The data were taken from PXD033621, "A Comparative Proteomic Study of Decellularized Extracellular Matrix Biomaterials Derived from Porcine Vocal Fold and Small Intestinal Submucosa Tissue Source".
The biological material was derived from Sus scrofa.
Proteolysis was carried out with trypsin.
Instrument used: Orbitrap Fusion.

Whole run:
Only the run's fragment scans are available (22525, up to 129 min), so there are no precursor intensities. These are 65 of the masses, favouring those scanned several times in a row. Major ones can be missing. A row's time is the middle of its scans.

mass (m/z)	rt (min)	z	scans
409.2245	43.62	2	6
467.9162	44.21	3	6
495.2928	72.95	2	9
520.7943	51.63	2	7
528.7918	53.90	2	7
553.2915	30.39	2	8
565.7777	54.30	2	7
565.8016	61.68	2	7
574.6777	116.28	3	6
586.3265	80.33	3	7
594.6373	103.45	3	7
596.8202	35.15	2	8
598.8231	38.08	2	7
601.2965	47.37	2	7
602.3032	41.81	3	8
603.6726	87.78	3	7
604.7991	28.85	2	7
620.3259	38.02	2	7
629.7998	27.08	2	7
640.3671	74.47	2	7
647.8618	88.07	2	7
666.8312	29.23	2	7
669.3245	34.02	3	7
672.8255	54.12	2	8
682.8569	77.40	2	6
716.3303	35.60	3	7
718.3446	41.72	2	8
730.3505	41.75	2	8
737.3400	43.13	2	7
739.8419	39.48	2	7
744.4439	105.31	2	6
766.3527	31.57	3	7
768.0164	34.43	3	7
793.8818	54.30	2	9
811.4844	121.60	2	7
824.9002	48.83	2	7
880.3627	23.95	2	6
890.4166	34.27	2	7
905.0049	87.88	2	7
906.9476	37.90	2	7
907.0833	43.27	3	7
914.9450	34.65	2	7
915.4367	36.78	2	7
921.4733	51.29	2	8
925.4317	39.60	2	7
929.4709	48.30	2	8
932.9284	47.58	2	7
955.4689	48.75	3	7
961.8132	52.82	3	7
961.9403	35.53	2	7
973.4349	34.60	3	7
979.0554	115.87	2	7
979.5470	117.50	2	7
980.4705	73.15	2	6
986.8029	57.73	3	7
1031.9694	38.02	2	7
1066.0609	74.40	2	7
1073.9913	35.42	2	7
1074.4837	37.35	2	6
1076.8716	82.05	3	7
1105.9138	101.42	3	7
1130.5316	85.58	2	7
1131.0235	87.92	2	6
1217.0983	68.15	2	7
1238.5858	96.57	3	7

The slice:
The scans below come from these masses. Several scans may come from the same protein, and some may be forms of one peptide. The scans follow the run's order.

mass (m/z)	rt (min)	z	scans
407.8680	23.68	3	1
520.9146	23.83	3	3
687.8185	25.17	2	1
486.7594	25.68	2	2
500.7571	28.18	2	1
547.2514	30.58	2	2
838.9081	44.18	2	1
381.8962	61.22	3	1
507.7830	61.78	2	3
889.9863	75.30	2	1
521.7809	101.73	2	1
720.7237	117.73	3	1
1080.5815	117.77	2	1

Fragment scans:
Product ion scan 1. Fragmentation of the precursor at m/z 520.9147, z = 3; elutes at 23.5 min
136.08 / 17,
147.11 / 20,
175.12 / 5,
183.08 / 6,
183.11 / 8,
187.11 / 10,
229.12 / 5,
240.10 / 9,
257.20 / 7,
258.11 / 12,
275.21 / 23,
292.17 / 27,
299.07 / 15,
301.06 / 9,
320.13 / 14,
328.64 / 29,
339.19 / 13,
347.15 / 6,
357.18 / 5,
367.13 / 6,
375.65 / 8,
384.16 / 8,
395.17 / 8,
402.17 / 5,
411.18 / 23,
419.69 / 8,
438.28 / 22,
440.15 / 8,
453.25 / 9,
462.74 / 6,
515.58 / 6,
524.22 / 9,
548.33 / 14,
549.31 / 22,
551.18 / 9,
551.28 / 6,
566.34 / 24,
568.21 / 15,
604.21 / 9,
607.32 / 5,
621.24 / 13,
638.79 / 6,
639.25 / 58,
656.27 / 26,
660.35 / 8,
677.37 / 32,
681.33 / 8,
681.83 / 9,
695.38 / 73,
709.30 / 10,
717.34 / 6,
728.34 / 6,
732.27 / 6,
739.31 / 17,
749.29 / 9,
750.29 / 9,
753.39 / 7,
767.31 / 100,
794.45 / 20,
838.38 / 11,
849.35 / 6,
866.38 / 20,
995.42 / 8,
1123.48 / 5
What each peak is: no assignments
ID: unknown

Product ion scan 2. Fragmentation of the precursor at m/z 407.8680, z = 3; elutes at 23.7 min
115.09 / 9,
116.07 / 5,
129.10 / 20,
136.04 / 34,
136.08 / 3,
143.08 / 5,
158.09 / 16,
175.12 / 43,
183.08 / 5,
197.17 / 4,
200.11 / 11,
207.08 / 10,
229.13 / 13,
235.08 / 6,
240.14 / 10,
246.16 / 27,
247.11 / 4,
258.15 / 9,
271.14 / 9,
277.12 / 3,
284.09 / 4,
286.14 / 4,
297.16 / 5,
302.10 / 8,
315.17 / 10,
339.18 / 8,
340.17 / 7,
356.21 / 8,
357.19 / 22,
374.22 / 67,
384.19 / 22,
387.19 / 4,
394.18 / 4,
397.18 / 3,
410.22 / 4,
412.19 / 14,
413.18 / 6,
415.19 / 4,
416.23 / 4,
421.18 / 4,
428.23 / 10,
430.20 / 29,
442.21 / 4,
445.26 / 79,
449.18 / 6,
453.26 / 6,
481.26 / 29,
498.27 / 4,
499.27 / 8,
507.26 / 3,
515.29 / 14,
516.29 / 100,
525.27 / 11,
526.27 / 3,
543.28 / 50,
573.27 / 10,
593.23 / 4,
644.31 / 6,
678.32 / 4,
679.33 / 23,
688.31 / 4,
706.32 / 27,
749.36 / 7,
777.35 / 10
What each peak is: 516.29 is y5, 445.26 is y4, 374.22 is y3, 543.28 is b5, 175.12 is y1, 430.20 is b4, 706.32 is b6, 246.16 is y2, 679.33 is y6, 357.19 is y3-NH3, 158.09 is y1-NH3, 515.29 is a5, 412.19 is b4-H2O, 229.13 is y2-NH3, 200.11 is int. AQ, 525.27 is b5-H2O, 428.23 is y4-NH3, 207.08 is int. M[+31.9898]A-CO, 777.35 is b7, 240.14 is b2-H2O, 315.17 is b3, 271.14 is int. AAQ, 115.09 is int. AA-CO, 258.15 is b2, 499.27 is y5-NH3, 356.21 is y3-H2O, 302.10 is int. EGD, 749.36 is a7, 340.17 is y6 2+, 449.18 is int. GDLM[+31.9898], 235.08 is int. M[+31.9898]A, 143.08 is int. AA, 297.16 is b3-H2O, 284.09 is int. EGD-H2O, 678.32 is a6, 415.19 is int. EGDL, 688.31 is b6-H2O, 286.14 is int. GDL, 277.12 is int. LM[+31.9898]
ID: KEGDLM[+31.9898]AAQAR
Estimated confidence: fairly confident

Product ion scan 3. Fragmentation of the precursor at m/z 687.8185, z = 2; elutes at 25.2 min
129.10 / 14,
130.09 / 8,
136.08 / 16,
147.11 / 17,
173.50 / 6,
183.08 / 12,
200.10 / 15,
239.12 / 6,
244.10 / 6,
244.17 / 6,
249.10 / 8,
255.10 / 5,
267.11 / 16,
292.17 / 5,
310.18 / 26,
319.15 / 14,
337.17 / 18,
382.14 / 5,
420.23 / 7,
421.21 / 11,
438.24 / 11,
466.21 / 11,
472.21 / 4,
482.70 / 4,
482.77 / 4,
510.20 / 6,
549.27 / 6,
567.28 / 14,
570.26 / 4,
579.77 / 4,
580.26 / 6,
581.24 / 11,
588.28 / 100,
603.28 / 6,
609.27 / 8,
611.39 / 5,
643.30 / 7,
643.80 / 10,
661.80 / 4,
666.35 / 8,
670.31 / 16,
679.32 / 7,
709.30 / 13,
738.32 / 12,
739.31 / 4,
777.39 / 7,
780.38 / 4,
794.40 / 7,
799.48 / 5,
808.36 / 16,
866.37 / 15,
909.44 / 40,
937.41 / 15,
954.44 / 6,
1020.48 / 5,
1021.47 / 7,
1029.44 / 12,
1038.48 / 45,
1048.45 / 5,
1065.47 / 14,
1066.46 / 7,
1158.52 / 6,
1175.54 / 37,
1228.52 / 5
What each peak is: 588.28 is y9 2+, 1038.48 is y8, 909.44 is y7, 1175.54 is y9, 310.18 is y2, 337.17 is b3, 147.11 is y1, 267.11 is int. HE, 808.36 is b7, 136.08 is imm. Y, 200.10 is b2, 937.41 is b8, 567.28 is y4, 1065.47 is b9, 319.15 is b3-H2O, 129.10 is y1-H2O, 709.30 is b6, 183.08 is b2-NH3, 421.21 is y3-NH3, 581.24 is b5, 438.24 is y3, 466.21 is b4, 643.80 is y10-NH3 2+, 666.35 is y5, 249.10 is int. HE-H2O, 130.09 is y1-NH3, 420.23 is y3-H2O, 679.32 is precursor-NH3 2+, 777.39 is y6-NH3, 1021.47 is y8-NH3, 643.30 is y10-H2O 2+, 794.40 is y6, 549.27 is y4-H2O, 244.10 is int. DQ, 239.12 is int. HE-CO, 1158.52 is y9-NH3, 382.14 is int. HED, 292.17 is y2-H2O, 1020.48 is y8-H2O, 1048.45 is b9-NH3, 1228.52 is b10, 472.21 is int. EDQV
ID: AQHEDQVEQYK
Estimated confidence: confident

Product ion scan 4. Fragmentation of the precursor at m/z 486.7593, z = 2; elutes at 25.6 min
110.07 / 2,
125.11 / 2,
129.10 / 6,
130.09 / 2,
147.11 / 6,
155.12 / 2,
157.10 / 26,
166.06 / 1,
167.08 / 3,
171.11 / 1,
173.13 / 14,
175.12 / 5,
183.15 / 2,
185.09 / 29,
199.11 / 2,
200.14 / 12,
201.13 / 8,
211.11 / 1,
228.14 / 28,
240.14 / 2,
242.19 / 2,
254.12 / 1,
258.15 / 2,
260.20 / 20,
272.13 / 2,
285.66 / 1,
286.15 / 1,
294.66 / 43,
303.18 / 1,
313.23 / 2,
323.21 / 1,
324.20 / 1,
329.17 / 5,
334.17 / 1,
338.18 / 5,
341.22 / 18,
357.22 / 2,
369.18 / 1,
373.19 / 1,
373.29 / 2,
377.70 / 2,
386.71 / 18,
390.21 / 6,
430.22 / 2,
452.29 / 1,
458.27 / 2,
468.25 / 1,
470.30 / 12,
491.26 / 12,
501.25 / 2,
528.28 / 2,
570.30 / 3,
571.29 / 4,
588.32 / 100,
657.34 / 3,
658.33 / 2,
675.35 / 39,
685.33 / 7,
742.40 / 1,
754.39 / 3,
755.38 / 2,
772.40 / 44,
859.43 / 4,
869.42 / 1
What each peak is: 588.32 is y5, 772.40 is y7, 294.66 is y5 2+, 675.35 is y6, 185.09 is int. SP, 157.10 is int. SP-CO, 386.71 is y7 2+, 173.13 is a2, 491.26 is y4, 201.13 is b2, 390.21 is y3, 329.17 is y6-H2O 2+, 338.18 is y6 2+, 175.12 is y1, 571.29 is y5-NH3, 859.43 is y8, 570.30 is y5-H2O, 754.39 is y7-H2O, 657.34 is y6-H2O, 167.08 is int. SP-H2O, 755.38 is y7-NH3, 430.22 is y8 2+, 272.13 is int. SPS, 377.70 is y7-H2O 2+, 199.11 is int. PT, 303.18 is y2, 369.18 is int. SPSP, 373.19 is y3-NH3, 285.66 is y5-H2O 2+, 171.11 is int. PT-CO, 254.12 is int. SPS-H2O
ID: LSPSPTSQR
Estimated confidence: confident

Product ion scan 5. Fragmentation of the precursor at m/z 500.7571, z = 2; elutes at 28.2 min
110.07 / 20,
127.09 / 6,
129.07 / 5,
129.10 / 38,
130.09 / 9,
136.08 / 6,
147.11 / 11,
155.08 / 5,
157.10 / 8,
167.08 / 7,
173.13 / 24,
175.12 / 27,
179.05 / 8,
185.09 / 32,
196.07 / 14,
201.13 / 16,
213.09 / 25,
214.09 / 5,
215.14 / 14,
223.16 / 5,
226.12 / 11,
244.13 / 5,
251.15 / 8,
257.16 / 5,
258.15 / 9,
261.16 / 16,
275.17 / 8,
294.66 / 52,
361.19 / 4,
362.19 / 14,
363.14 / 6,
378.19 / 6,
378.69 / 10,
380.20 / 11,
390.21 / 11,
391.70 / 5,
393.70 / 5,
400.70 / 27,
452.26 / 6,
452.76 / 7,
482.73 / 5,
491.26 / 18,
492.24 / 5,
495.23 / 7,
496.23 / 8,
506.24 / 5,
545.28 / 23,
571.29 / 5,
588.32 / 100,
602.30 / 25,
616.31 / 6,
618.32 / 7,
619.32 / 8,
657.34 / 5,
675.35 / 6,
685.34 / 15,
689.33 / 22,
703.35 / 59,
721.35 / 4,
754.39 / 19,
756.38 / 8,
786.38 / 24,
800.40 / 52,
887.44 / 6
Against scan 4, this peptide measures about 28.00 Da heavier. The peaks in common include that scan's b2, y1, y3, y4, y5 and y5 2+. Shifted by that mass, divided by the ion's charge: that scan's y6 to 703.35, y7 to 800.40, y7 2+ to 400.70, y8 to 887.44.
What each peak is: 588.32 is y5, 703.35 is y6, 294.66 is y5 2+, 800.40 is y7, 185.09 is int. SP, 400.70 is y7 2+, 175.12 is y1, 213.09 is int. PS[+27.9949], 173.13 is a2, 491.26 is y4, 201.13 is b2, 685.34 is y6-H2O, 390.21 is y3, 157.10 is int. SP-CO, 167.08 is int. SP-H2O, 887.44 is y8, 571.29 is y5-NH3, 391.70 is y7-H2O 2+
ID: LSPS[+27.9949]PTSQR
Estimated confidence: fairly confident

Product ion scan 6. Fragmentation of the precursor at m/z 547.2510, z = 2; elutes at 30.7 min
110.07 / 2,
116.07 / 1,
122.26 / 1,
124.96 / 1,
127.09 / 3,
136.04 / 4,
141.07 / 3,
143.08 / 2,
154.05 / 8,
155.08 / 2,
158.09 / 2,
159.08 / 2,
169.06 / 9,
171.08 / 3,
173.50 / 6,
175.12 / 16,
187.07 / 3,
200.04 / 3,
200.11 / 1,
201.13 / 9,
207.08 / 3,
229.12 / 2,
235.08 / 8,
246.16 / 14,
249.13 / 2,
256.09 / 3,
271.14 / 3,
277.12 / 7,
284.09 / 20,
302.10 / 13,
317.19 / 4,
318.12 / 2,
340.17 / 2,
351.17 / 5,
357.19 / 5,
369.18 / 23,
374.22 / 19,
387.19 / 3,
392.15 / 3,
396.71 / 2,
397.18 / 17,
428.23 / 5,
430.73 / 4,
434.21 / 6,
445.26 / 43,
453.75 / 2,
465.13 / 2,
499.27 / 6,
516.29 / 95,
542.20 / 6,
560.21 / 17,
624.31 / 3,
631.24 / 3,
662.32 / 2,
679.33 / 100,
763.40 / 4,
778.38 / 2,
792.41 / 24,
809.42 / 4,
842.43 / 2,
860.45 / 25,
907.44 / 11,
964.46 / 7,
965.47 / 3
Against scan 2, the neutral mass is about 128.09 Da lighter. The peaks in common include scan 2's y1, y2, y3, y4, y5, y6 and y6 2+. Shifted by that mass: scan 2's b3 to 187.07 (b2 here), b4 to 302.10 (b3 here).
What each peak is: 679.33 is y6, 516.29 is y5, 445.26 is y4, 792.41 is y7, 284.09 is b3-H2O, 374.22 is y3, 397.18 is b4-H2O, 560.21 is b5-H2O, 175.12 is y1, 246.16 is y2, 302.10 is b3, 907.44 is y8, 201.13 is int. DL-CO, 169.06 is b2-H2O, 235.08 is int. M[+31.9898]A, 277.12 is int. LM[+31.9898], 964.46 is y9, 499.27 is y5-NH3, 357.19 is y3-NH3, 428.23 is y4-NH3, 392.15 is int. DLM[+31.9898], 207.08 is int. M[+31.9898]A-CO, 271.14 is int. AAQ, 631.24 is b6-H2O, 187.07 is b2, 159.08 is a2, 158.09 is y1-NH3, 249.13 is int. LM[+31.9898]-CO, 143.08 is int. AA, 229.12 is int. DL, 340.17 is y6 2+, 396.71 is y7 2+, 200.11 is int. AQ
ID: EGDLM[+31.9898]AAQAR
Estimated confidence: fairly confident

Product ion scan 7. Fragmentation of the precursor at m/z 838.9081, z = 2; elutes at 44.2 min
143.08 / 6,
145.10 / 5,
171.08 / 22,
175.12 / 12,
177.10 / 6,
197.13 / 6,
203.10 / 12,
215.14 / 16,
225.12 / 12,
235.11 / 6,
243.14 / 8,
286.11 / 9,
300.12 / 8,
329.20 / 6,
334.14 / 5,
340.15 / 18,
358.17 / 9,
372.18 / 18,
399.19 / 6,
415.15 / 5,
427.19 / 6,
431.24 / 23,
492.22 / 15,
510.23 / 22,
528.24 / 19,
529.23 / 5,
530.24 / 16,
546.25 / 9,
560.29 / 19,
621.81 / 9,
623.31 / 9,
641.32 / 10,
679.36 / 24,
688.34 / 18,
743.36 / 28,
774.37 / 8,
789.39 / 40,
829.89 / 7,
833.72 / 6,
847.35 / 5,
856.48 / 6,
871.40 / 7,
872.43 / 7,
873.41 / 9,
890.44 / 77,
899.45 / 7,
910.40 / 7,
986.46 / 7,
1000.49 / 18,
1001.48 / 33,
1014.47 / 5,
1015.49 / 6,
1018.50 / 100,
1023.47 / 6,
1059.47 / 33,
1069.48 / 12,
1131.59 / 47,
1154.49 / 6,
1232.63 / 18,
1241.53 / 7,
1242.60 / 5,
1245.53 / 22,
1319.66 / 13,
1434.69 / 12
What each peak is: 1018.50 is y9, 890.44 is y8, 1131.59 is y10, 789.39 is y7, 1001.48 is y9-NH3, 431.24 is y4, 560.29 is y5, 528.24 is b5-H2O, 1000.49 is y9-H2O, 340.15 is b3-H2O, 1232.63 is y11, 688.34 is y6, 215.14 is a2, 1319.66 is y12, 203.10 is int. TT, 1434.69 is y13, 225.12 is b2-H2O, 175.12 is y1, 641.32 is b6-H2O, 873.41 is y8-NH3, 546.25 is b5, 358.17 is b3, 243.14 is b2, 872.43 is y8-H2O, 871.40 is b8-NH3, 427.19 is b4-H2O
ID: ELDSTIQTTQEGQAR
Estimated confidence: confident

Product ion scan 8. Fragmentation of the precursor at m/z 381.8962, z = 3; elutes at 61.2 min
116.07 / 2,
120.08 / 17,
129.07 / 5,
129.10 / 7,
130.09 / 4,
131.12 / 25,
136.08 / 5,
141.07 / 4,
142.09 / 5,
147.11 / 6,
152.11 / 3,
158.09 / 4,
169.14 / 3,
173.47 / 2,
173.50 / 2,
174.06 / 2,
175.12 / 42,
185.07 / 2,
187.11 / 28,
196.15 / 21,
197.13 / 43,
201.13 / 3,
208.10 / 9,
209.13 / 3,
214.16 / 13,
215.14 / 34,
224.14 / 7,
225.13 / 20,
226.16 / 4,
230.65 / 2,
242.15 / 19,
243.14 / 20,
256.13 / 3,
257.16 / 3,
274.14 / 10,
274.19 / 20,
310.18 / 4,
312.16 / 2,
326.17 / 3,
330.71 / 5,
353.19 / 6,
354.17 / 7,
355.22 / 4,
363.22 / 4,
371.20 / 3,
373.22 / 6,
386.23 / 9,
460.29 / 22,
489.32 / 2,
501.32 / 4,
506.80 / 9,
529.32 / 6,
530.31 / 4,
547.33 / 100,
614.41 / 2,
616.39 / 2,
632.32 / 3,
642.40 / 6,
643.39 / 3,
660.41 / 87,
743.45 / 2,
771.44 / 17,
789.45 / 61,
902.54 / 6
What each peak is: 547.33 is y4, 660.41 is y5, 789.45 is y6, 175.12 is y1, 215.14 is int. LE-CO, 460.29 is y3, 225.13 is b2-NH3, 243.14 is int. LE, 274.19 is y2, 242.15 is b2, 771.44 is y6-H2O, 214.16 is a2, 274.14 is int. SK[+58.0055], 506.80 is y8-H2O 2+, 386.23 is y6-H2O 2+, 224.14 is b2-H2O, 353.19 is int. QLE-H2O, 902.54 is y7, 642.40 is y5-H2O, 529.32 is y4-H2O, 330.71 is y5 2+, 158.09 is y1-NH3, 257.16 is y2-NH3, 256.13 is int. SK[+58.0055]-H2O, 643.39 is y5-NH3, 201.13 is int. LS, 371.20 is int. QLE, 230.65 is y3 2+
ID: LQLELSK[+58.0055]VR
Estimated confidence: leaning

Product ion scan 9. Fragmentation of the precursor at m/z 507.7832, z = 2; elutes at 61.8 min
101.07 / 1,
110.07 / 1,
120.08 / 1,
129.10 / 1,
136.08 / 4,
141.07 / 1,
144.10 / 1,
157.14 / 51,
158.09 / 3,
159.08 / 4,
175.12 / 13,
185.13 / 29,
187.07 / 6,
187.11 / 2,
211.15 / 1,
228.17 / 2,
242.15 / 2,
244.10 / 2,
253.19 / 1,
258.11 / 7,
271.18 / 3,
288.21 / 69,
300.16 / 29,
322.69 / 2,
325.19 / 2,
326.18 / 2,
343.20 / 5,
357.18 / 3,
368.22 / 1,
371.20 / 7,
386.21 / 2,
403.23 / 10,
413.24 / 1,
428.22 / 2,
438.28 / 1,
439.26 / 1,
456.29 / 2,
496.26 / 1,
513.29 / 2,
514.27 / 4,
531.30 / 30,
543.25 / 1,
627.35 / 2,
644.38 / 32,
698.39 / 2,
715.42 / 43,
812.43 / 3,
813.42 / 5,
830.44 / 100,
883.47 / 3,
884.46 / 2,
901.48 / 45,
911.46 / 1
What each peak is: 830.44 is y7, 288.21 is y2, 157.14 is a2, 901.48 is y8, 715.42 is y6, 644.38 is y5, 531.30 is y4, 185.13 is b2, 300.16 is b3, 175.12 is y1, 403.23 is y3, 258.11 is int. ADA, 371.20 is b4, 187.07 is int. AD, 343.20 is a4, 813.42 is y7-NH3, 514.27 is y4-NH3, 159.08 is int. AD-CO, 357.18 is int. LQD, 271.18 is y2-NH3, 812.43 is y7-H2O, 158.09 is y1-NH3, 883.47 is y8-H2O, 513.29 is y4-H2O, 242.15 is int. LQ, 627.35 is y5-NH3, 884.46 is y8-NH3, 244.10 is int. QD, 386.21 is y3-NH3, 322.69 is y5 2+, 698.39 is y6-NH3, 428.22 is int. DALQ, 101.07 is imm. Q
ID: LADALQDLR
Estimated confidence: confident

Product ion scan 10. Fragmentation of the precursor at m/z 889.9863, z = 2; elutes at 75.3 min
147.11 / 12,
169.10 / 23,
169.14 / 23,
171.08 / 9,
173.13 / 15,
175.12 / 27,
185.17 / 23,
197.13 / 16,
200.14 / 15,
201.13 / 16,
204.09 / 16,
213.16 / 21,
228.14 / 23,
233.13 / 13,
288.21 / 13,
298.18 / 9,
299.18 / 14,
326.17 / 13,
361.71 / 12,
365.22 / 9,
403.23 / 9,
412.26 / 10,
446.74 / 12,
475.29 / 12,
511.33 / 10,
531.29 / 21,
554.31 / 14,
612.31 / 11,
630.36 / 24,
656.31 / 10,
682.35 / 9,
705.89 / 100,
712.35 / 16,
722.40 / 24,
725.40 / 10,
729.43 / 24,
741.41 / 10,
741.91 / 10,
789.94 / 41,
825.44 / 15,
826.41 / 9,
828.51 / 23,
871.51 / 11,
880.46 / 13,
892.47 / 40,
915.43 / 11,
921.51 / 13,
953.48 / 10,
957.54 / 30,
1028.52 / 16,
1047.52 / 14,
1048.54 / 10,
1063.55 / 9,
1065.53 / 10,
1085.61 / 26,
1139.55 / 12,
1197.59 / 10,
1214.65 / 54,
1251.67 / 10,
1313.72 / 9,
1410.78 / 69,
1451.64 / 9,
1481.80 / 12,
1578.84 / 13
What each peak is: 705.89 is y12 2+, 1410.78 is y12, 1214.65 is y10, 789.94 is y14 2+, 957.54 is y8, 175.12 is y1, 1085.61 is y9, 729.43 is y6, 630.36 is y5, 228.14 is int. VQ, 169.10 is int. PA, 169.14 is int. PV-CO, 828.51 is y7, 531.29 is y4, 201.13 is b2, 197.13 is int. PV, 173.13 is a2, 200.14 is int. VQ-CO, 1578.84 is y14, 326.17 is int. PVE, 1481.80 is y13, 741.41 is y13 2+, 298.18 is b3, 403.23 is y3, 365.22 is int. PAPV, 1313.72 is y11, 682.35 is int. PVEQEV
ID: SLPAPVEQEVVVQVER
Estimated confidence: confident

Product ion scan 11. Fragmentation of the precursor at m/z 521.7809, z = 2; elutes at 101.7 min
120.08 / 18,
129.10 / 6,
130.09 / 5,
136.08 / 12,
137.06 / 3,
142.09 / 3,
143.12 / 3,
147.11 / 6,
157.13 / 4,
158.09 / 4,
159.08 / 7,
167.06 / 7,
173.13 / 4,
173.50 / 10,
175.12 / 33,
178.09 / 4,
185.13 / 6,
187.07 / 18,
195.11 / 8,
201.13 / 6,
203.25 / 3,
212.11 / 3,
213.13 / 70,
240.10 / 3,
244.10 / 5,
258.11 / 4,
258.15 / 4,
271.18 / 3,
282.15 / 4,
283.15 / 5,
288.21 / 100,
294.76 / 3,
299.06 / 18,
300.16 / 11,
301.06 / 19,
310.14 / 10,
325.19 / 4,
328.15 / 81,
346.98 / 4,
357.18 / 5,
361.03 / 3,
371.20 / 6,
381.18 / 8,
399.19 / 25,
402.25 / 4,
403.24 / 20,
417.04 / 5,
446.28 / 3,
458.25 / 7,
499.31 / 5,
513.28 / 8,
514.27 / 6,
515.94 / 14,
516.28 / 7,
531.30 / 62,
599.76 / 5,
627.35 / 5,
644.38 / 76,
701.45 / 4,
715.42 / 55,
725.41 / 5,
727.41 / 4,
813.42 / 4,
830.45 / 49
Against scan 9, this peptide measures about 28.00 Da heavier. Recurring here: that scan's y1, y2, y3, y4, y5, y6 and y7. Shifted by that mass: scan 9's b2 to 213.13, b3 to 328.15, b4 to 399.19.
What each peak is: 288.21 is y2, 328.15 is b3, 644.38 is y5, 213.13 is b2, 531.30 is y4, 715.42 is y6, 830.45 is y7, 175.12 is y1, 399.19 is b4, 403.24 is y3, 187.07 is int. AD, 300.16 is a3, 310.14 is b3-H2O, 513.28 is y4-H2O, 381.18 is b4-H2O, 195.11 is b2-H2O, 159.08 is int. AD-CO, 514.27 is y4-NH3, 371.20 is a4, 185.13 is a2, 357.18 is int. LQD, 244.10 is int. QD, 627.35 is y5-NH3, 158.09 is y1-NH3, 258.11 is int. ADA, 813.42 is y7-NH3, 271.18 is y2-NH3, 142.09 is b1
ID: [+27.9949]-LADALQDLR
Estimated confidence: fairly confident

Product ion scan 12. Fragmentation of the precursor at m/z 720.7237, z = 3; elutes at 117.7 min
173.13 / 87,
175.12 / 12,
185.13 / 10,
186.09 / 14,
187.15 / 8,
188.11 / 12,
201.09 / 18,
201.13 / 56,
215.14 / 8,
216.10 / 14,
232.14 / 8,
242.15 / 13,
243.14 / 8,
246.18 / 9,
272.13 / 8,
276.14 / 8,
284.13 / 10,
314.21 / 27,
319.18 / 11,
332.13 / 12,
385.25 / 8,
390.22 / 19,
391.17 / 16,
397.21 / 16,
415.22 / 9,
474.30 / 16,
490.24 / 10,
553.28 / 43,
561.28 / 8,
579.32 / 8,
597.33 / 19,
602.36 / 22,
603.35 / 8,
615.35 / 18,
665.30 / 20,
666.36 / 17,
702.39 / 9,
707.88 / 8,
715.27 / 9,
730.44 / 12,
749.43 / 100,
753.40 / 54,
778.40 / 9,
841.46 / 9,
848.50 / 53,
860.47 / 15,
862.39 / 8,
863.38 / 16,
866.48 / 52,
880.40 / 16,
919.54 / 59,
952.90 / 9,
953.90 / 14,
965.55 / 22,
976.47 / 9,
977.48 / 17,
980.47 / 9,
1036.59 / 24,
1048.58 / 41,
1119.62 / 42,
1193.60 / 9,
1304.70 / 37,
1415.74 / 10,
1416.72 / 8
What each peak is: 749.43 is y6, 173.13 is a2, 919.54 is y8, 201.13 is b2, 848.50 is y7, 1119.62 is y10, 1048.58 is y9, 1304.70 is y12, 314.21 is b3, 602.36 is y5, 597.33 is b6-H2O, 201.09 is int. AE, 615.35 is b6, 474.30 is y4, 391.17 is int. FQD, 186.09 is int. QG, 242.15 is int. IQ, 490.24 is int. VFQD, 185.13 is int. IA, 1415.74 is y13-NH3, 246.18 is y2, 415.22 is int. IAET, 276.14 is int. FQ, 215.14 is int. TI, 707.88 is y13-H2O 2+, 272.13 is int. AEA, 187.15 is int. TI-CO, 385.25 is b4
ID: SIIAETIQGQAEAVFQDIVK
Estimated confidence: confident

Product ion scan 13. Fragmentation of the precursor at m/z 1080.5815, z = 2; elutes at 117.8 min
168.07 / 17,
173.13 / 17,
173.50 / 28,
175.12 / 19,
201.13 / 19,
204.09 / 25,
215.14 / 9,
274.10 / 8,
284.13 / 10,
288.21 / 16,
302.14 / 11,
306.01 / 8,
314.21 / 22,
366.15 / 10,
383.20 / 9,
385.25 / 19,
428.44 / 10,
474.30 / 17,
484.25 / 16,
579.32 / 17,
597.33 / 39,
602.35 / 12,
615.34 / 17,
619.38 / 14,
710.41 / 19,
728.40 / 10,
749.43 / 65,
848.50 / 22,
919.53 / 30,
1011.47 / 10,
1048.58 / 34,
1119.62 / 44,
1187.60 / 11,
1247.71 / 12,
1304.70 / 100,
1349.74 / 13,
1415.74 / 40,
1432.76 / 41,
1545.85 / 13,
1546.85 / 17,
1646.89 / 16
Same neutral mass as scan 12, in a different charge state and at about the same time. Shared peaks include scan 12's y4, y5, y6, y7, y8, y9, y10 and y12.
What each peak is: 1304.70 is y12, 749.43 is y6, 1119.62 is y10, 1432.76 is y13, 1415.74 is y13-NH3, 597.33 is b6-H2O, 1048.58 is y9, 919.53 is y8, 314.21 is b3, 848.50 is y7, 385.25 is b4, 201.13 is b2, 710.41 is b7-H2O, 1546.85 is y14 13C, 173.13 is a2, 474.30 is y4, 615.34 is b6, 1646.89 is y15, 1545.85 is y14, 602.35 is y5, 302.14 is int. AET, 284.13 is int. AET-H2O, 215.14 is int. TI
ID: SIIAETIQGQAEAVFQDIVK
Estimated confidence: confident

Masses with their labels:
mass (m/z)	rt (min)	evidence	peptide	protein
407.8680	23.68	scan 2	KEGDLM[+31.9898]AAQAR	LMNA
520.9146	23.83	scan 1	unknown	-
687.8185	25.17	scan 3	AQHEDQVEQYK	LMNA
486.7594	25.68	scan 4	LSPSPTSQR	LMNA
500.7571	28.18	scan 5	LSPS[+27.9949]PTSQR	LMNA
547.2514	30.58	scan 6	EGDLM[+31.9898]AAQAR	LMNA
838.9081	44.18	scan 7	ELDSTIQTTQEGQAR	A kinase-anchoring proteins AKAP-5 and AKAP-12 calmodulin (CaM)-binding domain-containing protein (A0A4X1VRB0)
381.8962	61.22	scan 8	LQLELSK[+58.0055]VR (uncertain)	LMNA, if the peptide is right
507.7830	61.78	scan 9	LADALQDLR	LMNA
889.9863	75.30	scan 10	SLPAPVEQEVVVQVER	A kinase-anchoring proteins AKAP-5 and AKAP-12 calmodulin (CaM)-binding domain-containing protein (A0A4X1VRB0)
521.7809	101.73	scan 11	[+27.9949]-LADALQDLR	LMNA
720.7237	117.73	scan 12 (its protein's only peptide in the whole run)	SIIAETIQGQAEAVFQDIVK	Bcl-2-like protein 15 (A0A8D0QWQ9) (rests on one peptide)
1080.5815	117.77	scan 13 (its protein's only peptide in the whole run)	SIIAETIQGQAEAVFQDIVK	Bcl-2-like protein 15 (A0A8D0QWQ9) (rests on one peptide)

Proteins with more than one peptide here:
- Scans 2, 3, 4, 5, 6, 9 and 11: 5 peptides of Prelamin-A/C (LMNA, Q3ZD69). These scans cover residues 123-133, 241-260 and 389-397 of its 664 residues. Scan 8 may belong here too.
- Scans 7 and 10: 2 peptides of A kinase-anchoring proteins AKAP-5 and AKAP-12 calmodulin (CaM)-binding domain-containing protein (A0A4X1VRB0). These scans cover residues 1009-1023 and 1265-1280 of its 1690 residues.